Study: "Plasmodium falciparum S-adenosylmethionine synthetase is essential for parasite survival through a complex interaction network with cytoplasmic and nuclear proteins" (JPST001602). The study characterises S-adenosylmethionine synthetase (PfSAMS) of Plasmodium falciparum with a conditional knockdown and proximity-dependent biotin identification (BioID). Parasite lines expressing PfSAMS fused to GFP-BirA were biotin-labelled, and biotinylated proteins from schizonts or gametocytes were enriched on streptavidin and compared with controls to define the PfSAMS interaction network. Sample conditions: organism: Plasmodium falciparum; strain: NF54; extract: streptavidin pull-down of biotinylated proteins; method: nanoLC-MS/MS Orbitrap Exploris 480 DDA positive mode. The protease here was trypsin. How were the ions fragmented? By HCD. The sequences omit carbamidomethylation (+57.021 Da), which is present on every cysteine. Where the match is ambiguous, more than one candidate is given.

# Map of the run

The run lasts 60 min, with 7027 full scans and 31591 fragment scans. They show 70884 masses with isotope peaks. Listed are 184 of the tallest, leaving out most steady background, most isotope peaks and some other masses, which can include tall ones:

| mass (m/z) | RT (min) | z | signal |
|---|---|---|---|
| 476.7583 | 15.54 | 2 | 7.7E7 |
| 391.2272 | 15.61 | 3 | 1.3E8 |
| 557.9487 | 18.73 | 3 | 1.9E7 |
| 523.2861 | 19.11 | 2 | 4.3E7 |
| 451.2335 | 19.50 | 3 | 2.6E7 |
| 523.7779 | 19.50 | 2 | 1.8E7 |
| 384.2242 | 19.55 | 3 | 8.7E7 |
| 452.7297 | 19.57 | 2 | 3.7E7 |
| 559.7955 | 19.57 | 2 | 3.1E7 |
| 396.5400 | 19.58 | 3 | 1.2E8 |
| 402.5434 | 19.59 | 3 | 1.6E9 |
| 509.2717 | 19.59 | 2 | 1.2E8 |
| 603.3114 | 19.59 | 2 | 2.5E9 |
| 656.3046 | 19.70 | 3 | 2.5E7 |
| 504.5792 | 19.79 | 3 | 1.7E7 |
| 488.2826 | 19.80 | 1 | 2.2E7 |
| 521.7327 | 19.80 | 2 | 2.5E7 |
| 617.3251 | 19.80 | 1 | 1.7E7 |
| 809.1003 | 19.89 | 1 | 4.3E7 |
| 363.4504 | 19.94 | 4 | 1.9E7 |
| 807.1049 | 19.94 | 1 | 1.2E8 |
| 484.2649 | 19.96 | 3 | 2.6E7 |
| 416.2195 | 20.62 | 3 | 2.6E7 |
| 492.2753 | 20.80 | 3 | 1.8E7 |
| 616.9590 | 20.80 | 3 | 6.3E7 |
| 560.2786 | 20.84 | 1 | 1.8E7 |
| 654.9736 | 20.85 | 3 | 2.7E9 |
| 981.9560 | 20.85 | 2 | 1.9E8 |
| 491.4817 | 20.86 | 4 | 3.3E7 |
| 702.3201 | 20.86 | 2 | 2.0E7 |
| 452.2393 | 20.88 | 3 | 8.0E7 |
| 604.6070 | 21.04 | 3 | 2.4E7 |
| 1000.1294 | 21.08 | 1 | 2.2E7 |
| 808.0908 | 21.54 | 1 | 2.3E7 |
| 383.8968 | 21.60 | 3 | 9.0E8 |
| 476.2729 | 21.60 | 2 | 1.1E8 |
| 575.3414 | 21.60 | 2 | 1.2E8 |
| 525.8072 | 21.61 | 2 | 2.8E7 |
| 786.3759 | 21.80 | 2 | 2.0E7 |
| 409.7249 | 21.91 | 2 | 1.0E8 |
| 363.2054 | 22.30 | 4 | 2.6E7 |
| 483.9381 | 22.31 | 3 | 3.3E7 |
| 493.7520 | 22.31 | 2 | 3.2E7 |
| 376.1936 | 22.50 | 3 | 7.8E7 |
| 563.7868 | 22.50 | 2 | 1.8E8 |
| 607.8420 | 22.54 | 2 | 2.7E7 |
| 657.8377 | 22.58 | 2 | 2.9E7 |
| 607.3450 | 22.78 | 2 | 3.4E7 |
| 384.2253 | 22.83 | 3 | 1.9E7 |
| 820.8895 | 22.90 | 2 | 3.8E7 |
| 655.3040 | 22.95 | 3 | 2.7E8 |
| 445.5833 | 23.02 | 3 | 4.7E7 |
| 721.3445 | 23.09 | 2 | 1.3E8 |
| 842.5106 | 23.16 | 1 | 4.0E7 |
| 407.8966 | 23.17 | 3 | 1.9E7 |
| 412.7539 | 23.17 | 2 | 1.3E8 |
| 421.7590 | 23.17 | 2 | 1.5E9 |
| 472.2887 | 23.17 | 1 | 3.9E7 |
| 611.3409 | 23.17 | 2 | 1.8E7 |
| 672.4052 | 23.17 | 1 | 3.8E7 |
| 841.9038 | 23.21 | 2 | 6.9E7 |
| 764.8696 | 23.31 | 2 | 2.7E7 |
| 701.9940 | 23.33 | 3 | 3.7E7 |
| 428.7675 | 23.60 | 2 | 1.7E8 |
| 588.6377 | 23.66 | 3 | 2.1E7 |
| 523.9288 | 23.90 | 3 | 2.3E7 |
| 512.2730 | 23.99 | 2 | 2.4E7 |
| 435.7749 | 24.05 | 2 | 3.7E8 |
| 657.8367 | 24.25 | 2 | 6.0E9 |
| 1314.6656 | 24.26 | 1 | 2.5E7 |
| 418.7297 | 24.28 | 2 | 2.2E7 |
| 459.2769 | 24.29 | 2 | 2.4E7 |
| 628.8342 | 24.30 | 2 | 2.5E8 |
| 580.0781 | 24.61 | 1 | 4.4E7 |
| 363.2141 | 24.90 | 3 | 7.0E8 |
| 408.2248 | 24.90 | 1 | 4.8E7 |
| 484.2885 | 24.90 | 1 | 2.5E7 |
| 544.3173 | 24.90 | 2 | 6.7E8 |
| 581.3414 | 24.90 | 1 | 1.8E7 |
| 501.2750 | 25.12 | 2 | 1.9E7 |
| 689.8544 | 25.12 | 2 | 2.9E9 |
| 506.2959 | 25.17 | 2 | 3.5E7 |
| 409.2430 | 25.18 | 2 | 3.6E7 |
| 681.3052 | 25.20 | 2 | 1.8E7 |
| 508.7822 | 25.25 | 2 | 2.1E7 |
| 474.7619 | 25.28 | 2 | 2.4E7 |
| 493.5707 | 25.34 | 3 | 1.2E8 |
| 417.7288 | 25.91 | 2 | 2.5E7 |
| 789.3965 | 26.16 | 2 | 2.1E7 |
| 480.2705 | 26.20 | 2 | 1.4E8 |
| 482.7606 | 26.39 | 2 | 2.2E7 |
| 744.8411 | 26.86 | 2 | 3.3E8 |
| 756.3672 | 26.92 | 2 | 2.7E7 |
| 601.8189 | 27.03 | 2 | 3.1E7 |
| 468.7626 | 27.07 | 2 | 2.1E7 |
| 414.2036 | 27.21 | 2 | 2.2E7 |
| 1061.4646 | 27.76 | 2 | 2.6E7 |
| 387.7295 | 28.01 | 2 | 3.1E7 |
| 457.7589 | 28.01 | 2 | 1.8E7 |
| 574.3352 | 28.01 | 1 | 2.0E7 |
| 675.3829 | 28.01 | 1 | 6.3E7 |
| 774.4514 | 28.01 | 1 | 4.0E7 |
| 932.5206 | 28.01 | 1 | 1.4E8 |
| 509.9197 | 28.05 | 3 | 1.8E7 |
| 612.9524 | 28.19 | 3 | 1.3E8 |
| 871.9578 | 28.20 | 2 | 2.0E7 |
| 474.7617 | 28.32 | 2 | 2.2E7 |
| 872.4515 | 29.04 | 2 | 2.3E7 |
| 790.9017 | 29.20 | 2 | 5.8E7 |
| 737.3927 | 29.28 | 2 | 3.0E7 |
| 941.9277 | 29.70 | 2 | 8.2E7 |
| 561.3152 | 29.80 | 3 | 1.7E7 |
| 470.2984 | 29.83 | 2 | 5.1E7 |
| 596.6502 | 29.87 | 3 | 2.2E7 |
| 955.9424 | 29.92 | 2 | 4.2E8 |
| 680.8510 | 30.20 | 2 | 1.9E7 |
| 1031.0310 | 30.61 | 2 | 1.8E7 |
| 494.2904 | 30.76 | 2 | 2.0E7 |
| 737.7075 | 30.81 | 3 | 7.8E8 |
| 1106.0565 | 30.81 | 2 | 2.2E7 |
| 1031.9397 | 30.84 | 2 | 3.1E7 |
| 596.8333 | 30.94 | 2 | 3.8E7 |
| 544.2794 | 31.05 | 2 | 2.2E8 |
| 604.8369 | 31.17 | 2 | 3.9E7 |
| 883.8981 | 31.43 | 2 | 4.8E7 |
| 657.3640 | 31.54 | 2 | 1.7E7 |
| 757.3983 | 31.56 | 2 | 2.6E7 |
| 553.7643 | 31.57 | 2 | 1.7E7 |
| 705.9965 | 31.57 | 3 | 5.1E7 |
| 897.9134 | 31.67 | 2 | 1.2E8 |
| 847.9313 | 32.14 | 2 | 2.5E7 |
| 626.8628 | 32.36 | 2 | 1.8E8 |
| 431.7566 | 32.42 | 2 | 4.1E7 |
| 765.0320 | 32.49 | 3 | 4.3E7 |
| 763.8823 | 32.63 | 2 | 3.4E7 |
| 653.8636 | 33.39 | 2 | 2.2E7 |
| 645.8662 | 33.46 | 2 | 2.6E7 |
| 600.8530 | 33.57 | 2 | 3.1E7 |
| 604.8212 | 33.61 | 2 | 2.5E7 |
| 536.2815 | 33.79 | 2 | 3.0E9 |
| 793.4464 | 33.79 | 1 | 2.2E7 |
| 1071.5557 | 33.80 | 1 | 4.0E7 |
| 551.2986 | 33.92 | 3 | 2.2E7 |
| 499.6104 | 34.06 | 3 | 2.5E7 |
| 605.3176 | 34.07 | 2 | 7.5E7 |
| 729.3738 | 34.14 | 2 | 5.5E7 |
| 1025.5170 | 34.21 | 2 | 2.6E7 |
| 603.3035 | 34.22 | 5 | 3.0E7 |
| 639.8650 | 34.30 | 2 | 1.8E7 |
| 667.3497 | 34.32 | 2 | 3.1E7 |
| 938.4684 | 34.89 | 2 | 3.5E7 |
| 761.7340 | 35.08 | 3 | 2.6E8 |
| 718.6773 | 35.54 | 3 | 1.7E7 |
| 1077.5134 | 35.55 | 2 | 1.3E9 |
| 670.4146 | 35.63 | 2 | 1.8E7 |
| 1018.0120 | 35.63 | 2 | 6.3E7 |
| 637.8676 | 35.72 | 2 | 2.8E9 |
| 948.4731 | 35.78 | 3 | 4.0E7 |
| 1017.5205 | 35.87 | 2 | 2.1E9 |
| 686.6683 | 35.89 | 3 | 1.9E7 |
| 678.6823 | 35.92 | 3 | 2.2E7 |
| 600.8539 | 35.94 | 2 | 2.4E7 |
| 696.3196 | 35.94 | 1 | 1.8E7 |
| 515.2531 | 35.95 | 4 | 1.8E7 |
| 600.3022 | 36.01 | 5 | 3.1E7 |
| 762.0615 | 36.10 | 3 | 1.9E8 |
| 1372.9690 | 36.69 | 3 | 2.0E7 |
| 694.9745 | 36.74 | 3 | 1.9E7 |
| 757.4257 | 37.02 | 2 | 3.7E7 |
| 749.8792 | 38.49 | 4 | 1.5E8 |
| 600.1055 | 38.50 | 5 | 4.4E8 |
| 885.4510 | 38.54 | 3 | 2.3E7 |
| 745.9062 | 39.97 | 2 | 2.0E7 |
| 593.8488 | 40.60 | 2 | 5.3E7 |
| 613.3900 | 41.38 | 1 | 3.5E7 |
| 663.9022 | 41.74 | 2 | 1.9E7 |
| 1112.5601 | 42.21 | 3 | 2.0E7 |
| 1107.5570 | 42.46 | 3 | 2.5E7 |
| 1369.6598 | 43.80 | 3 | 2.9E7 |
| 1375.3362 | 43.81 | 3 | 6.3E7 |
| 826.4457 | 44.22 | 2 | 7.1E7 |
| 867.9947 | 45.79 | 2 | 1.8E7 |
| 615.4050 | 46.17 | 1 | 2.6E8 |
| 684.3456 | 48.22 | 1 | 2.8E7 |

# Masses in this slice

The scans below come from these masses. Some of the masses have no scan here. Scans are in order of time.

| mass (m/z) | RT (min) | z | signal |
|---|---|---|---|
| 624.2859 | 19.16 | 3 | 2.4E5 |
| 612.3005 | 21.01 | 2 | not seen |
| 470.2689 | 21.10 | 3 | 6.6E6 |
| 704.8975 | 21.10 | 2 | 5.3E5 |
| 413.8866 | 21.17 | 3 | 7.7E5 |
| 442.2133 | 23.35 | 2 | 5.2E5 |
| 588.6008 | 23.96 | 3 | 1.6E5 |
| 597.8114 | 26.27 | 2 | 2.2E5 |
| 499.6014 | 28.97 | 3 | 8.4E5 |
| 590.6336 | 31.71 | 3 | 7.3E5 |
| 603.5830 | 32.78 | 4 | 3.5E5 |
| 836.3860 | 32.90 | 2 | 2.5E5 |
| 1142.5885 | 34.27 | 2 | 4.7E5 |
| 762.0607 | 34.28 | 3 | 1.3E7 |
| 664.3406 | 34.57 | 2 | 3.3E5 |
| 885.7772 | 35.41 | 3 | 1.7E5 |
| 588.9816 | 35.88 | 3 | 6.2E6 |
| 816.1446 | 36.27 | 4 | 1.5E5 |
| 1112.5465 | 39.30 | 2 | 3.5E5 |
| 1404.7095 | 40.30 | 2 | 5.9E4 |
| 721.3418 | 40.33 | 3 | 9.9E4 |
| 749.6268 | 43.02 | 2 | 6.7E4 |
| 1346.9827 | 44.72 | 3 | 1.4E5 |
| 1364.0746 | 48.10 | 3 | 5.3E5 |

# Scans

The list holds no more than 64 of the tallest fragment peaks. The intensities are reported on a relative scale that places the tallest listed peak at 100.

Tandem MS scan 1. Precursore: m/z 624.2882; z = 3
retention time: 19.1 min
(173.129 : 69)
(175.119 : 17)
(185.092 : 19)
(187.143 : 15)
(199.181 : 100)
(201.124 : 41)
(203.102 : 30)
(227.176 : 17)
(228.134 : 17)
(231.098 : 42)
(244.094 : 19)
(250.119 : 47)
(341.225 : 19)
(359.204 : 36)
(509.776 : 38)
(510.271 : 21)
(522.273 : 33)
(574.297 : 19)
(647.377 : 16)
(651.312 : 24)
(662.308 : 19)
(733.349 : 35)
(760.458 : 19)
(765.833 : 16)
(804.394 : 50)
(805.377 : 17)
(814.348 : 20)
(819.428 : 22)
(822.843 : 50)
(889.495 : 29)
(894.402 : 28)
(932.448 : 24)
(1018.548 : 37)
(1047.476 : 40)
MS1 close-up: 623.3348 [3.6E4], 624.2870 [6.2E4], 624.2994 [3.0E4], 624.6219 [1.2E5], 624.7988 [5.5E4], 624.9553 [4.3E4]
Assignments: 175.119 is y1; 199.181 is a2; 227.176 is b2; 341.225 is b3; 359.204 is y3; 522.273 is y4; 651.312 is y5; 765.833 is y12^2; 822.843 is y13^2; 894.402 is y7
Best candidate: IINYDDDKNEEYPSR (0.99)

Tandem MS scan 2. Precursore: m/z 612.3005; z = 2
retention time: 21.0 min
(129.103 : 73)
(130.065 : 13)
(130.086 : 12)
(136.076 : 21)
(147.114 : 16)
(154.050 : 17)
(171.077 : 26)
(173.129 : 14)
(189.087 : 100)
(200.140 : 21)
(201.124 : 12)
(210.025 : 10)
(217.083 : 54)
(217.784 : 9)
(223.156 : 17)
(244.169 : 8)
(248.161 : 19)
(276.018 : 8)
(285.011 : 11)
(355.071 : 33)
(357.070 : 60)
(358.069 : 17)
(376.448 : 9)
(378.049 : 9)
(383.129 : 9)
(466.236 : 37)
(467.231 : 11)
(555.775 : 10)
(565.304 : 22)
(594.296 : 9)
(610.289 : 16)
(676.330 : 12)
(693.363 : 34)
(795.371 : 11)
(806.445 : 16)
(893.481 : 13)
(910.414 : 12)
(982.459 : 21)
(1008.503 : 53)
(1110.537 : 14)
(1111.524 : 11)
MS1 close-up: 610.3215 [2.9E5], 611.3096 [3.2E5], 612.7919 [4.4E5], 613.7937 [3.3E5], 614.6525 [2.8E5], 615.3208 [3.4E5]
Assignments: 129.103 is y1-18; 130.086 is y1-17; 147.114 is y1; 189.087 is a2; 217.083 is b2; 248.161 is y2; 466.236 is y4; 565.304 is y5; 676.330 is y6-17; 693.363 is y6; 806.445 is y7; 893.481 is y8
Best candidate: SENSIQVSMTK (0.99)

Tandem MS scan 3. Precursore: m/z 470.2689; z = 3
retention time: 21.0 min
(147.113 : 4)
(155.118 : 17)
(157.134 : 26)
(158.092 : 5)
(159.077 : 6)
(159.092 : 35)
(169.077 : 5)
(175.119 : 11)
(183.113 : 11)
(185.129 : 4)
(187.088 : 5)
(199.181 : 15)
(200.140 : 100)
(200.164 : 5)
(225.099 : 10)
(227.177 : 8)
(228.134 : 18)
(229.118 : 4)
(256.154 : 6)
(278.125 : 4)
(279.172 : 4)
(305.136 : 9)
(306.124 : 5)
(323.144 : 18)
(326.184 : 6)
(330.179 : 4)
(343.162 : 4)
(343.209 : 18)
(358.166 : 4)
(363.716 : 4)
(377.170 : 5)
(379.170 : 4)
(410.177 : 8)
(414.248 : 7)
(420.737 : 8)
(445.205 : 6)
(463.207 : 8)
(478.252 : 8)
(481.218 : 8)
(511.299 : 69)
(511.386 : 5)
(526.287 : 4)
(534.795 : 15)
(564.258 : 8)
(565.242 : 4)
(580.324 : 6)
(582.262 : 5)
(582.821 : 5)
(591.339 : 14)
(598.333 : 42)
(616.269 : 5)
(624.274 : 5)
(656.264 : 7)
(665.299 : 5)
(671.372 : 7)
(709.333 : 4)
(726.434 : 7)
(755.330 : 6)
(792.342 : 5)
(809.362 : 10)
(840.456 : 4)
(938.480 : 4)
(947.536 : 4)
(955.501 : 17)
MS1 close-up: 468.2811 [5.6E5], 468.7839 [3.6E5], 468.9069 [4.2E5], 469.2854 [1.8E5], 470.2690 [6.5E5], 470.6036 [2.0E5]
Assignments: 158.092 is y1-17; 175.119 is y1; 199.181 is int. II-28; 200.140 is a2; 227.177 is int. II; 228.134 is b2; 229.118 is int. LD; 256.154 is y5^2; 326.184 is y3-17; 330.179 is int. NKS; 343.162 is int. LDN; 343.209 is y3; 363.716 is y7^2; 414.248 is y4; 420.737 is y8^2; 445.205 is int. DNKS; 478.252 is y9^2; 511.299 is y5; 526.287 is y10-17^2; 534.795 is y10^2; 580.324 is y6-18; 582.821 is y11-17^2; 591.339 is y11^2; 598.333 is y6; 726.434 is y7; 840.456 is y8; 938.480 is y9-17; 955.501 is y9
Best candidate: NIILDNKSPAPAR (0.99)

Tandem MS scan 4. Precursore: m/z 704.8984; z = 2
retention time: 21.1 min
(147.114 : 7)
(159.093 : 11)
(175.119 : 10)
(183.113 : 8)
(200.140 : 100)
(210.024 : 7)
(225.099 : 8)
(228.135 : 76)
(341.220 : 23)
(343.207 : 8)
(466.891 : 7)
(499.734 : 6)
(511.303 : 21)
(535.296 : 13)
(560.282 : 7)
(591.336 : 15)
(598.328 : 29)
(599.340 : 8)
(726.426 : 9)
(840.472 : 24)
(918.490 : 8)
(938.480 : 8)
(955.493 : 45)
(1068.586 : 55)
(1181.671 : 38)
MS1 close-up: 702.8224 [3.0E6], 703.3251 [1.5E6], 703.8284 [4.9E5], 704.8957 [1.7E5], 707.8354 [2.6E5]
The same neutral mass as scan 3, in a different charge state and at about the same time. The peaks in common include that scan's y1, y3, y5, y6, y7, y8, y9 and y11^2.
Assignments: 175.119 is y1; 200.140 is a2; 228.135 is b2; 341.220 is b3; 343.207 is y3; 511.303 is y5; 591.336 is y11^2; 598.328 is y6; 726.426 is y7; 840.472 is y8; 938.480 is y9-17; 955.493 is y9; 1068.586 is y10; 1181.671 is y11
Best candidate: NIILDNKSPAPAR (0.99)

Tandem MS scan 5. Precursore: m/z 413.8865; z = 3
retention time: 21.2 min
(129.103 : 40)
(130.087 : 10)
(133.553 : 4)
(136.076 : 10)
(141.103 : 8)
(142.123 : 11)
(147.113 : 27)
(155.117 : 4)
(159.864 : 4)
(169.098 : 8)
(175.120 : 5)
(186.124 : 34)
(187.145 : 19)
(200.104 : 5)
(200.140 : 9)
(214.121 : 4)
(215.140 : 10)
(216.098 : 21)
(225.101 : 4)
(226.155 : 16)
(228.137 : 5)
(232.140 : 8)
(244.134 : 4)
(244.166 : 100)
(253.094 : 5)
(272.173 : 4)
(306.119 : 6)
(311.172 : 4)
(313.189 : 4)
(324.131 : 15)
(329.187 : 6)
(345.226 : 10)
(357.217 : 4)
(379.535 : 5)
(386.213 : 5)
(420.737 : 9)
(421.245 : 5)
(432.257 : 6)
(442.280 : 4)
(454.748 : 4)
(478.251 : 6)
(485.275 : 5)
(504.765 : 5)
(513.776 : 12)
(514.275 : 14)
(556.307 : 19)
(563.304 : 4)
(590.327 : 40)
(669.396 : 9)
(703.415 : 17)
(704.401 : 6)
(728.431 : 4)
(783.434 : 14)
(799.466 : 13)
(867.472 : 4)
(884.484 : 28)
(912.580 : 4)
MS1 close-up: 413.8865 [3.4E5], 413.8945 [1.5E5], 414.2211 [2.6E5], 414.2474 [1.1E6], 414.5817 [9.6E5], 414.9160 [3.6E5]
Assignments: 175.120 is y1; 186.124 is a2; 214.121 is b2; 232.140 is y2; 324.131 is int. ADH; 345.226 is y3; 420.737 is y8^2; 432.257 is y4; 478.251 is y9^2; 504.765 is b10^2; 513.776 is y10^2; 514.275 is y10^2 M+1; 563.304 is y11^2; 590.327 is y6; 703.415 is y7
Best candidate: NVADHLGTSLGR (0.99)

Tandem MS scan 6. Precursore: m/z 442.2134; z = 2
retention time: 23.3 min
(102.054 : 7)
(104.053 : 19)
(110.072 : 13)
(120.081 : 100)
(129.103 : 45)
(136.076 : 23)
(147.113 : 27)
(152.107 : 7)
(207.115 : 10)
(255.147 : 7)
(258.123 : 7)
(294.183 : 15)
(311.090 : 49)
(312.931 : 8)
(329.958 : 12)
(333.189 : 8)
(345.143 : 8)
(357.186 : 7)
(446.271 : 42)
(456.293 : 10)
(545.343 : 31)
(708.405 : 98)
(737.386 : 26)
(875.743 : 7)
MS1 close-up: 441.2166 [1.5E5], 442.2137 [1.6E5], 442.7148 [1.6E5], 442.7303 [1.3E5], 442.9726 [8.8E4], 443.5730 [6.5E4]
Assignments: none made
Best candidate: unidentified

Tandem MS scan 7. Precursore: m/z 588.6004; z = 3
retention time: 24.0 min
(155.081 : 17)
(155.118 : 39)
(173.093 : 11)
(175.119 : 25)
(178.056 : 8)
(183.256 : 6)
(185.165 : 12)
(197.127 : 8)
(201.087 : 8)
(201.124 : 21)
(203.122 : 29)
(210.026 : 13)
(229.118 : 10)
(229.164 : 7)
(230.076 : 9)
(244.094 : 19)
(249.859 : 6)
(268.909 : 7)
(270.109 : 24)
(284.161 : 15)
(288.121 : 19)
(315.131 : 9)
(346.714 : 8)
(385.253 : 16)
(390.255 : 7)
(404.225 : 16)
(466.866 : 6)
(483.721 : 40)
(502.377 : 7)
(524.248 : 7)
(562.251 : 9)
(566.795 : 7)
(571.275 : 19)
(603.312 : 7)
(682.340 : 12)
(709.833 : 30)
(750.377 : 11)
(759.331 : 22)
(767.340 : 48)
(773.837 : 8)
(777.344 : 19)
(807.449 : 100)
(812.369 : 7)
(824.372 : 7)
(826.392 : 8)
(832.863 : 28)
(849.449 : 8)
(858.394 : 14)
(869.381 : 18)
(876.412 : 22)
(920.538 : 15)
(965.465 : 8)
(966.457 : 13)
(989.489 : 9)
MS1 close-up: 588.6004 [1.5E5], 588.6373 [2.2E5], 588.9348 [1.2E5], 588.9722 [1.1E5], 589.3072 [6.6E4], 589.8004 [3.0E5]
Assignments: 175.119 is y1; 203.122 is a2; 346.714 is y5^2; 404.225 is y6^2; 571.275 is y9^2; 709.833 is y11^2; 767.340 is y12^2; 807.449 is y6; 832.863 is y13^2
Best candidate: VMDNYCSSDFTIRR (0.99)

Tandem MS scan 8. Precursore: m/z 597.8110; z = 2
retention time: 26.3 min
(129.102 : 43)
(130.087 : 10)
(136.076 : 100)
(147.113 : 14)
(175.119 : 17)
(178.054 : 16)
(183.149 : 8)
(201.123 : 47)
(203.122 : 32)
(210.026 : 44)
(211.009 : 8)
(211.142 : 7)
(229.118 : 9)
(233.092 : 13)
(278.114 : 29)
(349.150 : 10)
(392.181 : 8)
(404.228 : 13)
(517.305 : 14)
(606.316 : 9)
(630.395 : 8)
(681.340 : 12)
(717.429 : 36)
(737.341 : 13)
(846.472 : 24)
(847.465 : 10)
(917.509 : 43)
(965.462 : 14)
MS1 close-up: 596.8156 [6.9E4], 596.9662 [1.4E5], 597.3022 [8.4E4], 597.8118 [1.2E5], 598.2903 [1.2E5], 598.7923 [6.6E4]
Assignments: 136.076 is Imm-Y; 175.119 is y1; 201.123 is int. SL; 278.114 is b2; 349.150 is b3; 404.228 is y3; 517.305 is y4; 630.395 is y5; 717.429 is y6; 846.472 is y7; 917.509 is y8
Best candidate: YNAESLLTQR (0.99)

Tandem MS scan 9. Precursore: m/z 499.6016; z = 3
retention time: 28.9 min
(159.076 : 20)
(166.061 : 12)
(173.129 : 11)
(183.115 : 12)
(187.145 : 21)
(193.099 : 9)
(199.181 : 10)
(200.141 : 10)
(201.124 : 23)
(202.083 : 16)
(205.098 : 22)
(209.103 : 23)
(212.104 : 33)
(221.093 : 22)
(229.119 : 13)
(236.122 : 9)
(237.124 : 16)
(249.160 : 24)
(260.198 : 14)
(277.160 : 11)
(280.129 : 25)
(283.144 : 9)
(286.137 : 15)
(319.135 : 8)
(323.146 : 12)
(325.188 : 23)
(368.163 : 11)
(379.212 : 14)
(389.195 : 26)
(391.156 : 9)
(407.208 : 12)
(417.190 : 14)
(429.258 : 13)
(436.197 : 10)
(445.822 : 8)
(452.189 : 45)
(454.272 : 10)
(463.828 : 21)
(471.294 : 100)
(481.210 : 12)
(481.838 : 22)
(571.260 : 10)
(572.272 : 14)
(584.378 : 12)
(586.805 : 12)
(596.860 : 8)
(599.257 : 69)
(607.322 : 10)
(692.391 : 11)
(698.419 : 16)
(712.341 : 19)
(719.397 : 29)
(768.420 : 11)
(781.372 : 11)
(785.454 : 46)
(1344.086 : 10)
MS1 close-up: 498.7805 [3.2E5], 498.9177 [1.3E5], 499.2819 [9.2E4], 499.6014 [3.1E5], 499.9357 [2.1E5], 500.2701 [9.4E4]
Assignments: 209.103 is b2; 260.198 is y2; 323.146 is b3; 325.188 is int. NLP; 452.189 is b4; 454.272 is y4-17; 471.294 is y4; 571.260 is a5; 584.378 is y5; 599.257 is b5; 698.419 is y6; 712.341 is b6; 768.420 is y7-17; 781.372 is b7-18; 785.454 is y7
Best candidate: AHNEFISNLPNIK (0.99)

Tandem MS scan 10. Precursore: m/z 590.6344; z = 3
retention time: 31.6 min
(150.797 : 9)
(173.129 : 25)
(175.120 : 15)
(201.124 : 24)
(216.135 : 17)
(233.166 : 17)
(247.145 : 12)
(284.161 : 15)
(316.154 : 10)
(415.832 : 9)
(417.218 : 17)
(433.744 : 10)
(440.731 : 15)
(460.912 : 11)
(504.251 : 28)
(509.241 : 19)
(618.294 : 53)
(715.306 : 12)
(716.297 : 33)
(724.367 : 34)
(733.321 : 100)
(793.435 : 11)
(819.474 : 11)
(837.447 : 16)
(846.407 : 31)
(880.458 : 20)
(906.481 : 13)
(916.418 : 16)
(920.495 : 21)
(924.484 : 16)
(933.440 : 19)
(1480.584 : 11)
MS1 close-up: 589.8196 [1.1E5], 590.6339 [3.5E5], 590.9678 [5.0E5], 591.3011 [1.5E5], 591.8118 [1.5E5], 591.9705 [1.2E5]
Assignments: 173.129 is int. IS-28; 175.120 is y1; 201.124 is int. IS; 216.135 is b2; 247.145 is int. VF; 417.218 is y4; 504.251 is y5; 509.241 is int. VFFD; 618.294 is y6; 715.306 is y7-18; 716.297 is y7-17; 724.367 is b6; 733.321 is y7; 837.447 is b7; 846.407 is y8; 906.481 is b8-18; 916.418 is y9-17; 924.484 is b8; 933.440 is y9
Best candidate: SKVFFDISIDNSNAGR (0.99)

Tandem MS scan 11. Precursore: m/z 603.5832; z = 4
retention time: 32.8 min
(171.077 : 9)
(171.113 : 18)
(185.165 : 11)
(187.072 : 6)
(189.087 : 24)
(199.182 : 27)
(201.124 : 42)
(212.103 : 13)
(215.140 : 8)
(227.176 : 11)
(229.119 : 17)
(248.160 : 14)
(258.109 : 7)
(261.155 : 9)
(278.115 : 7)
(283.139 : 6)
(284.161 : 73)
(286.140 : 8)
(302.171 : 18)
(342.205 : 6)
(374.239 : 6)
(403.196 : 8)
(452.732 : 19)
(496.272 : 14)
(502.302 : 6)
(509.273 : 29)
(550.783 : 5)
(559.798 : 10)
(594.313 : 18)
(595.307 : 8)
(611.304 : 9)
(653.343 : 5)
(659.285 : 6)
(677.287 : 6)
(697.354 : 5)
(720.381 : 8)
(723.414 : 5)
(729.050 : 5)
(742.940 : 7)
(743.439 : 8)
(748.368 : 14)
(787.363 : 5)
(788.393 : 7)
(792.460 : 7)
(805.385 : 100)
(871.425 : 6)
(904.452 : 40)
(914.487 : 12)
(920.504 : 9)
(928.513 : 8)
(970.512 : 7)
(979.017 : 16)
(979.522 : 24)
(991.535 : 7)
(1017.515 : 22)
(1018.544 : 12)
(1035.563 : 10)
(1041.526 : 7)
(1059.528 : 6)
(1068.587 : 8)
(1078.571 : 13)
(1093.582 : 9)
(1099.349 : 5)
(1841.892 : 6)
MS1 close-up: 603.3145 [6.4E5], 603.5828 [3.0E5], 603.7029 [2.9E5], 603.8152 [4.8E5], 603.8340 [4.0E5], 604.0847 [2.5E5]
Assignments: 199.182 is a2; 227.176 is b2; 261.155 is y2; 342.205 is b3; 374.239 is y3; 502.302 is y4; 697.354 is b12-18^2; 729.050 is y18^3; 742.940 is y12^2; 743.439 is y6; 792.460 is y13^2; 914.487 is y15^2; 970.512 is y16-17^2; 979.017 is y16^2; 979.522 is y16^2 M+1; 1035.563 is y17^2
Best candidate: ILDLEEDVLNKEKEQLQLNK (0.99)
Apparently also in the isolation window: STLVGHDTFTK [z=2] - 189.087 is b2; 248.160 is y2; 302.171 is b3; 611.304 is y5; 748.368 is y6; 805.385 is y7; 904.452 is y8

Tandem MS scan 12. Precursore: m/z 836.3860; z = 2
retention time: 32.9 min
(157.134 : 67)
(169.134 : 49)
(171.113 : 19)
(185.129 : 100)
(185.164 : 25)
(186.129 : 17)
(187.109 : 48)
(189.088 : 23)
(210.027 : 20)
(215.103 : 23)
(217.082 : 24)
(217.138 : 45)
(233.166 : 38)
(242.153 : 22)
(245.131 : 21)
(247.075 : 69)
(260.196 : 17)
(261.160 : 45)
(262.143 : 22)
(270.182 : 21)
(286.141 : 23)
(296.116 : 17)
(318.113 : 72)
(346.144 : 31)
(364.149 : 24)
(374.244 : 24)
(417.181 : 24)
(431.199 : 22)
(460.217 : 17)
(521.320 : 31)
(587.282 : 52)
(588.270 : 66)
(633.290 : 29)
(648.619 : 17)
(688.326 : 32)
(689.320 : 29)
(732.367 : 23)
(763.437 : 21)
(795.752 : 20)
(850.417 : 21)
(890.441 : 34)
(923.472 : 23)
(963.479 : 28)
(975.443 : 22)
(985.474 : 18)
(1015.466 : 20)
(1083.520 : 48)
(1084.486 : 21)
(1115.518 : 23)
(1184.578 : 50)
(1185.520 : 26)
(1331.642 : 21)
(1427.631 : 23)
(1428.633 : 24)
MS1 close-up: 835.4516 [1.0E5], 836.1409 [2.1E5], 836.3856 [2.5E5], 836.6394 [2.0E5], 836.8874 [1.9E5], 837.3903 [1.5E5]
Assignments: 217.138 is a2; 245.131 is b2; 260.196 is y2; 374.244 is y3; 763.437 is y6; 923.472 is y7; 1427.631 is y11; 1428.633 is y11 M+1
Best candidate: LMNETCCLFENIK (0.60)

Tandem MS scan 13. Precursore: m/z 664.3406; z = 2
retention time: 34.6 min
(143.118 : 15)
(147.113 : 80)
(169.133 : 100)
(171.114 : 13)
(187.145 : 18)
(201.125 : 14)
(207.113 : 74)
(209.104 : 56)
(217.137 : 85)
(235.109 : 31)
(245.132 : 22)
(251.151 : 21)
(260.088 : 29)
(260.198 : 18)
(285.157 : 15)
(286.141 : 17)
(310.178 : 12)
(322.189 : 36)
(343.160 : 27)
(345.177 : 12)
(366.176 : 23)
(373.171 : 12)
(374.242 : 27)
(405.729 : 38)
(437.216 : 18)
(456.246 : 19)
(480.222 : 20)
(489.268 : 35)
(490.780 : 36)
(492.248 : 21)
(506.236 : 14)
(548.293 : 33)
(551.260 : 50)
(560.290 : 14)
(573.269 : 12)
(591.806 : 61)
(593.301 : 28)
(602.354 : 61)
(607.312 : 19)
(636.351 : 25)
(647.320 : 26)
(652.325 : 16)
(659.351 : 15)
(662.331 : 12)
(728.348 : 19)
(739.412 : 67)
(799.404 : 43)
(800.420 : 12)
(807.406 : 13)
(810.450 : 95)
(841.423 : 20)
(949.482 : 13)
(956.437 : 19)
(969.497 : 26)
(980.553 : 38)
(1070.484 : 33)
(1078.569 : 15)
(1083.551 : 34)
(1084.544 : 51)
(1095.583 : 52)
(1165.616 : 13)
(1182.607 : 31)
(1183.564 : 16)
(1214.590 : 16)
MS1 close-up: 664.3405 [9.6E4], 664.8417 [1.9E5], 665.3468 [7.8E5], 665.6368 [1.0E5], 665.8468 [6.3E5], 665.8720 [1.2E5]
Assignments: 147.113 is y1; 217.137 is a2; 245.132 is b2; 310.178 is y2; 652.325 is y5; 799.404 is y6; 969.497 is y8; 1083.551 is y9; 1214.590 is y10
Best candidate: IMNGIFDNIYK (0.99)

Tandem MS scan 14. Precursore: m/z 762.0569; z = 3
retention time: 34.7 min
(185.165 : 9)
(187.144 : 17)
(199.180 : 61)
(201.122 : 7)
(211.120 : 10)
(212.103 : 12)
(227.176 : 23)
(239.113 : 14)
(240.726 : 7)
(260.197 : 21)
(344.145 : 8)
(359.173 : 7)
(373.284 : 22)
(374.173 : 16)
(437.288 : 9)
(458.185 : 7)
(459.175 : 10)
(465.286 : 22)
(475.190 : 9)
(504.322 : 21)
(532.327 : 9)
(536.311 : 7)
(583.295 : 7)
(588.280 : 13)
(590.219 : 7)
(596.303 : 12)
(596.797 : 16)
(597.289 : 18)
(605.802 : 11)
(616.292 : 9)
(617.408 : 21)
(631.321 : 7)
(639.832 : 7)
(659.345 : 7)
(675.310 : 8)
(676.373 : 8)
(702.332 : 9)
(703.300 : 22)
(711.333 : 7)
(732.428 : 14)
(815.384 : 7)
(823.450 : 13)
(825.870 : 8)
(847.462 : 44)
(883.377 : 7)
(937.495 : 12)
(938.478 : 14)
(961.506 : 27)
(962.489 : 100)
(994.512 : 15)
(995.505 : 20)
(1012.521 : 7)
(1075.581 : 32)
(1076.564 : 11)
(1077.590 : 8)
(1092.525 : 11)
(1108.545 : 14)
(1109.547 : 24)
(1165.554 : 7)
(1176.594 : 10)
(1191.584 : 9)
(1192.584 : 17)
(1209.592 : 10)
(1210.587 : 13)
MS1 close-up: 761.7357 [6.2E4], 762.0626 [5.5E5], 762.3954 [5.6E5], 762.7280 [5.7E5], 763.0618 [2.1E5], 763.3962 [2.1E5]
Assignments: 187.144 is y3^2; 199.180 is a2; 211.120 is int. TH-28; 212.103 is int. PN; 227.176 is b2; 239.113 is int. TH; 260.197 is y2; 344.145 is int. LDN(+0.98); 359.173 is int. PNF; 373.284 is y3; 437.288 is a4; 459.175 is int. LDN(+0.98)D; 465.286 is b4; 475.190 is int. N(+0.98)DIM; 504.322 is y4; 596.303 is b11-18^2; 596.797 is b11-17^2; 617.408 is y5; 659.345 is b6-17; 676.373 is b6; 732.428 is y6; 823.450 is b7; 825.870 is b15-17^2; 847.462 is y7; 937.495 is b8; 962.489 is y8; 994.512 is b9; 1075.581 is y9; 1108.545 is b10; 1191.584 is b11-18; 1192.584 is b11-17; 1209.592 is b11; 1210.587 is b11 M+1
Best candidate: IITHPNFNGNTLDN(+0.98)DIMLIK (0.85)

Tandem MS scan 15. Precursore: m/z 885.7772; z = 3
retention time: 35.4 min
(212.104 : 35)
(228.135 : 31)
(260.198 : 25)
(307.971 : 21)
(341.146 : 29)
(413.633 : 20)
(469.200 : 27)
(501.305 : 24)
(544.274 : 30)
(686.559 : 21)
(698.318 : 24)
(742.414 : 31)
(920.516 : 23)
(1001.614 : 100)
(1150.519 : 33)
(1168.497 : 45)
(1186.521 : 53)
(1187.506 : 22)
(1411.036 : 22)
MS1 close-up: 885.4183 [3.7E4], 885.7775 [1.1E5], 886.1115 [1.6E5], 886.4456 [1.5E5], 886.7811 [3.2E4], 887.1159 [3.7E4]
Assignments: 212.104 is int. PN; 228.135 is b2; 260.198 is y2; 341.146 is int. PNE; 501.305 is y9^2; 698.318 is b6; 1001.614 is y9; 1168.497 is b11-18; 1186.521 is b11
Best candidate: INFHGEGEQSSPNEQPGDLVFIIK (0.60)

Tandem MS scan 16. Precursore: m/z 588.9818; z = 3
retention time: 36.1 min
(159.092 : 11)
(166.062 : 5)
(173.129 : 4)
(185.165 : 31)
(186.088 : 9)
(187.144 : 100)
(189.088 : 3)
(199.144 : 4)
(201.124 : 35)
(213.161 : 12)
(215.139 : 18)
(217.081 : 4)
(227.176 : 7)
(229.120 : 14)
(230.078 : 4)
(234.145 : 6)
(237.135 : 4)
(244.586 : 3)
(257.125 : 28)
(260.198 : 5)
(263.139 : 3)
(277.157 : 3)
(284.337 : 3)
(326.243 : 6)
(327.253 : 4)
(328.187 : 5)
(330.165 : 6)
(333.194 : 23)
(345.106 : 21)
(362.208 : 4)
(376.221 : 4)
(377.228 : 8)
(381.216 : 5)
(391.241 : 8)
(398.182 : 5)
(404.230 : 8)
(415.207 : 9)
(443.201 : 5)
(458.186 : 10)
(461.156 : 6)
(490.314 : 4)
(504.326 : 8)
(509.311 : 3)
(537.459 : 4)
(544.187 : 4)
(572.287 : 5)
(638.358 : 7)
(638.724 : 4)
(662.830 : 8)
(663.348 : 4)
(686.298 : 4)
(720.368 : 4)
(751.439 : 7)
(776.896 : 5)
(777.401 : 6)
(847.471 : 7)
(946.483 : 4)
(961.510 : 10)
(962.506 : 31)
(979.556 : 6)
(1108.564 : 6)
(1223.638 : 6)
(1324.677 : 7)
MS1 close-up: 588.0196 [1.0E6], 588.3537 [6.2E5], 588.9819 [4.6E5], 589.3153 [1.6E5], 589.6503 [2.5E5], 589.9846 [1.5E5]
Assignments: 185.165 is a2; 213.161 is b2; 234.145 is y2; 328.187 is b3; 330.165 is int. DIT; 376.221 is y6^2; 381.216 is y3; 461.156 is int. TDED; 509.311 is y4; 638.358 is y5; 662.830 is y11^2; 751.439 is y6; 776.896 is y13^2; 777.401 is y13^2 M+1; 962.506 is y8-17; 979.556 is y8; 1223.638 is y10; 1324.677 is y11
Best candidate: VLDITDEDILEKFSK (0.99)

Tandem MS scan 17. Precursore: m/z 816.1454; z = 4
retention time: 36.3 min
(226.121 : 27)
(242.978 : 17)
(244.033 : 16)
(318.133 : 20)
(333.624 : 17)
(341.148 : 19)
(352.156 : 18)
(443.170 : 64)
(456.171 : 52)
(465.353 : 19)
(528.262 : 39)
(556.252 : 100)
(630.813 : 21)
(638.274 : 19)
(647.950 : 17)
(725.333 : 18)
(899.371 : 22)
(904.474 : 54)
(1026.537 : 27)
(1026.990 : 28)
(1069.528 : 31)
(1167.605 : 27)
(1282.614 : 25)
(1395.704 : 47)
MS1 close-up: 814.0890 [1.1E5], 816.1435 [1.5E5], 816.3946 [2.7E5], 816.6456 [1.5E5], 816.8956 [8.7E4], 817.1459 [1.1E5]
Assignments: 341.148 is int. PQD; 443.170 is b4; 456.171 is int. PQDD; 528.262 is a5; 556.252 is b5; 904.474 is y15^2; 1069.528 is y18^2; 1167.605 is y9; 1282.614 is y10; 1395.704 is y11
Best candidate: NPCAIPQDDLSNEGIEIIDYVDKKEEEK (0.90)

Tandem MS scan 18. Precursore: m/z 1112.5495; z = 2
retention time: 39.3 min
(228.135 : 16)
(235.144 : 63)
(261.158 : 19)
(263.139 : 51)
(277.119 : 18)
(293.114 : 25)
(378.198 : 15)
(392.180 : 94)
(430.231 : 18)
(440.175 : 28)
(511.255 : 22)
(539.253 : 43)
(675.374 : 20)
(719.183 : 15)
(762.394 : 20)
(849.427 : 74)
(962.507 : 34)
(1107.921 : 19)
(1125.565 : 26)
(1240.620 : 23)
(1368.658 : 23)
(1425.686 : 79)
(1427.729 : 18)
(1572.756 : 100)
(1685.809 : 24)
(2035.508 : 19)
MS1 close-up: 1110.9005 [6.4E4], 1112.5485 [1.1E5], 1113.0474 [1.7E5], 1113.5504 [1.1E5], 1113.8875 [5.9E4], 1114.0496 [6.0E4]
Assignments: 228.135 is int. GGL; 235.144 is a2; 261.158 is int. FI; 263.139 is b2; 277.119 is int. EF; 293.114 is int. YE; 392.180 is b3; 430.231 is y4-18; 511.255 is a4; 539.253 is b4; 675.374 is y7; 762.394 is y8; 849.427 is y9; 962.507 is y10; 1125.565 is y11; 1368.658 is y13; 1425.686 is y14; 1572.756 is y15; 1685.809 is y16
Best candidate: VYEFIFGENYISSGGLEATK (0.99)

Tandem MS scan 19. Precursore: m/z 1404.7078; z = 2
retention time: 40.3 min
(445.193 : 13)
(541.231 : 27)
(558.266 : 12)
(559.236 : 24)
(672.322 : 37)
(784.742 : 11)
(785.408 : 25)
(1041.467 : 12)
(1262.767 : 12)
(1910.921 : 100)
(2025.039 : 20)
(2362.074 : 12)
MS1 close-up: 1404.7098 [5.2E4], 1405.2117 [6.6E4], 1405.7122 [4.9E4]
Assignments: 445.193 is int. IDSE; 541.231 is b5-18; 559.236 is b5; 672.322 is b6; 785.408 is b7; 1910.921 is y17
Best candidate: NIDSEIILPENVETEEIIDDVPSPK (0.60)

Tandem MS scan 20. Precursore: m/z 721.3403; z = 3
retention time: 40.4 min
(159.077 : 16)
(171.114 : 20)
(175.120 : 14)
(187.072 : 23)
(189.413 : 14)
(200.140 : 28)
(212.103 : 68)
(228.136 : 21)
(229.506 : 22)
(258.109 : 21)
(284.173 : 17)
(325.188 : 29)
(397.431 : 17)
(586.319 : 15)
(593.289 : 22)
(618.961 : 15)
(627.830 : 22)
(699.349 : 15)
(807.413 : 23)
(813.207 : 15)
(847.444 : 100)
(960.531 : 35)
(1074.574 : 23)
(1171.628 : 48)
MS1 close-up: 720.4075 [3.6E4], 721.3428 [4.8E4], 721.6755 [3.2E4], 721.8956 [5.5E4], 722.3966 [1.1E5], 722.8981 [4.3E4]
Assignments: none made
Best candidate: unassigned

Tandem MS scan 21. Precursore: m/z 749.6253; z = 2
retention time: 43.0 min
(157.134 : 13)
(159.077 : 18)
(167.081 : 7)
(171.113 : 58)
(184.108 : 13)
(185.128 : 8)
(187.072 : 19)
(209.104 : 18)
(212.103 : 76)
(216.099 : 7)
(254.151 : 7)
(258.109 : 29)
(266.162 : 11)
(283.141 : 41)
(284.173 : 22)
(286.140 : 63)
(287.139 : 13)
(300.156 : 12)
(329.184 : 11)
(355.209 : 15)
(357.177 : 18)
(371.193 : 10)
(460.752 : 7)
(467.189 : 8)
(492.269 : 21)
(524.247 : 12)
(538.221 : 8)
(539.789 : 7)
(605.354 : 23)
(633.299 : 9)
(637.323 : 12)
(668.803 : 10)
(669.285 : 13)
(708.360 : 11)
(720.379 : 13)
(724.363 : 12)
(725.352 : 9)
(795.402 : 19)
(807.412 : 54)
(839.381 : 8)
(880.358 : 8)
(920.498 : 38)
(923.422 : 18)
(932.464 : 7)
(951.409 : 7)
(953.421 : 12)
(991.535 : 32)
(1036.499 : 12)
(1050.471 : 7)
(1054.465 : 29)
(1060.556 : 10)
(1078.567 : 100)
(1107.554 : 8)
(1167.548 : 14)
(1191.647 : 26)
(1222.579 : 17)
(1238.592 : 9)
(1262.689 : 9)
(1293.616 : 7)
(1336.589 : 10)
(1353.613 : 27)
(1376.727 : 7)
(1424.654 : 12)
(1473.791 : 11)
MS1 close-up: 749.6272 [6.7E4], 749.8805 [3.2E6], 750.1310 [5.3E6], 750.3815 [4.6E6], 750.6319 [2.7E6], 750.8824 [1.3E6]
Assignments: none made
Best candidate: unknown
Some peaks fit a peptide that may have been co-isolated: VADALTNAVAHVDDMPNALSALSDLHAHK [z=4] - 171.113 is b2; 284.173 is y2; 286.140 is b3; 355.209 is y3; 357.177 is b4; 492.269 is y4; 605.354 is y5; 720.379 is y6; 807.412 is y7; 920.498 is y8; 991.535 is y9; 1078.567 is y10; 1191.647 is y11; 1262.689 is y12; 1376.727 is y13; 1473.791 is y14

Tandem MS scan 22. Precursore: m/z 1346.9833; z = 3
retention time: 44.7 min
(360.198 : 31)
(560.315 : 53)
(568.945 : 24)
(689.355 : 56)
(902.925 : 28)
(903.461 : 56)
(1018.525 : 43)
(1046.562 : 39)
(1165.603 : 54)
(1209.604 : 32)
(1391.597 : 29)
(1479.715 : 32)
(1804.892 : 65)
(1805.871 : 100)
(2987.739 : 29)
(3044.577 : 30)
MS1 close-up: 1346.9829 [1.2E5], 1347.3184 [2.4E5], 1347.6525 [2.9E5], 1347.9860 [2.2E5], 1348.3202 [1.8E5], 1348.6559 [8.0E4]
Assignments: 360.198 is y3; 560.315 is y5; 689.355 is y6; 1018.525 is y9; 1046.562 is b10; 1165.603 is y10; 1209.604 is b11; 1479.715 is y13; 1804.892 is y16
Best candidate: VLGVGVTYQEYPETM(+15.99)LYNCPNNSNLFDTIESLQGR at M+1 (0.65); or VLGVGVTYQEYPETM(+15.99)LYNCPN(+0.98)NSNLFDTIESLQGR (0.10); or VLGVGVTYQEYPETM(+15.99)LYNCPNN(+0.98)SNLFDTIESLQGR (0.05); or VLGVGVTYQEYPETM(+15.99)LYNCPNNSN(+0.98)LFDTIESLQGR (0.05)
A deamidated peptide is hard to tell from a heavier isotope of the unmodified one.

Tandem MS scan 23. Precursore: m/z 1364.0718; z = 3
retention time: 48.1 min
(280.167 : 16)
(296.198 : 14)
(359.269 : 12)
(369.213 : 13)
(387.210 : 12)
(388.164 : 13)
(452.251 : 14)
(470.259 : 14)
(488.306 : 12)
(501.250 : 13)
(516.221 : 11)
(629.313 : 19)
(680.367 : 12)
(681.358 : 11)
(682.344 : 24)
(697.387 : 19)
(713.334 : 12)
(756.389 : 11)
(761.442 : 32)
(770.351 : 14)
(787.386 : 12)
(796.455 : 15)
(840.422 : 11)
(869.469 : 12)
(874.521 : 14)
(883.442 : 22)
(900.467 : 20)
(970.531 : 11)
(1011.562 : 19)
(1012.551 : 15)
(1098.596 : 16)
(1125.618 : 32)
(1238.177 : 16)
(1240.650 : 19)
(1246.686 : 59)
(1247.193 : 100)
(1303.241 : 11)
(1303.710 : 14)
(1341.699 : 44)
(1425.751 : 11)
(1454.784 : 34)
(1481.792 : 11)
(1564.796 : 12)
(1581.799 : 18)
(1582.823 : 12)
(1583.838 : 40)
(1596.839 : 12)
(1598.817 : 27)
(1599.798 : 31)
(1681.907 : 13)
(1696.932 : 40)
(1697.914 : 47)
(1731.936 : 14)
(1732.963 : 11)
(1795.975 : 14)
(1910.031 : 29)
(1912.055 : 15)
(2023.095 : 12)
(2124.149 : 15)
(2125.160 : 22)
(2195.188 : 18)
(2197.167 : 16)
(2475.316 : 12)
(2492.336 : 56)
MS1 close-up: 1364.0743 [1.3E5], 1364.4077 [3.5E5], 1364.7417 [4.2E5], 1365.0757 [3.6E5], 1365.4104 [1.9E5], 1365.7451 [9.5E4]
Assignments: 359.269 is y3; 369.213 is int. PSIA; 387.210 is b3; 388.164 is int. CLN; 470.259 is int. LENI; 488.306 is y4; 501.250 is b4; 516.221 is int. CLNQ; 629.313 is b5; 713.334 is b6-17; 761.442 is y7; 770.351 is b7-17; 787.386 is b7; 874.521 is y8; 883.442 is b8-17; 900.467 is b8; 1125.618 is y10; 1238.177 is y23-17^2; 1240.650 is y11; 1246.686 is y23^2; 1247.193 is y23^2 M+1; 1303.241 is y24^2; 1341.699 is y12; 1454.784 is y13; 1581.799 is b14-17; 1583.838 is y14; 1598.817 is b14; 1599.798 is b29-18^2; 1696.932 is y15; 1795.975 is y16; 1910.031 is y17; 2023.095 is y18; 2124.149 is y19; 2125.160 is y19 M+1; 2195.188 is y20; 2475.316 is y23-17; 2492.336 is y23
Best candidate: LCLNQTGIQTLENIPSIATLNVLELTDNHLSSVEVLK (0.99)

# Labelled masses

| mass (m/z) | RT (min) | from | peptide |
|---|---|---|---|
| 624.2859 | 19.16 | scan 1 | IINYDDDKNEEYPSR |
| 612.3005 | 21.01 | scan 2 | SENSIQVSMTK |
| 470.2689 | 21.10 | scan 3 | NIILDNKSPAPAR |
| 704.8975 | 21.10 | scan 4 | NIILDNKSPAPAR |
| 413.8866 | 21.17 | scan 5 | NVADHLGTSLGR |
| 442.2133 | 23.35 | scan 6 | unknown |
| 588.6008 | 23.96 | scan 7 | VMDNYCSSDFTIRR |
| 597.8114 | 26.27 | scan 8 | YNAESLLTQR |
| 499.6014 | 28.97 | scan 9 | AHNEFISNLPNIK |
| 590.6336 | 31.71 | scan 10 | SKVFFDISIDNSNAGR |
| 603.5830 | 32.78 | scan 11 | ILDLEEDVLNKEKEQLQLNK |
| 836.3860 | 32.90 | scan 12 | LMNETCCLFENIK (uncertain) |
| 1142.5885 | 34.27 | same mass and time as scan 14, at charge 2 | IITHPNFNGNTLDN(+0.98)DIMLIK |
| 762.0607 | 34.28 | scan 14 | IITHPNFNGNTLDN(+0.98)DIMLIK |
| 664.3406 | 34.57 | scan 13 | IMNGIFDNIYK |
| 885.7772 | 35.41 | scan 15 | INFHGEGEQSSPNEQPGDLVFIIK (uncertain) |
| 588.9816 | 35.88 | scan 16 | VLDITDEDILEKFSK |
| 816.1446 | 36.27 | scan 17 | NPCAIPQDDLSNEGIEIIDYVDKKEEEK |
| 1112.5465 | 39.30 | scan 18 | VYEFIFGENYISSGGLEATK |
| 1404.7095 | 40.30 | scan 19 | NIDSEIILPENVETEEIIDDVPSPK (uncertain) |
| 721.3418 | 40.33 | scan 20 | unknown |
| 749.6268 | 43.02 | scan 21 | unknown |
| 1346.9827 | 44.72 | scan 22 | VLGVGVTYQEYPETM(+15.99)LYNCPNNSNLFDTIESLQGR at M+1 (uncertain) |
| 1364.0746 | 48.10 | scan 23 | LCLNQTGIQTLENIPSIATLNVLELTDNHLSSVEVLK |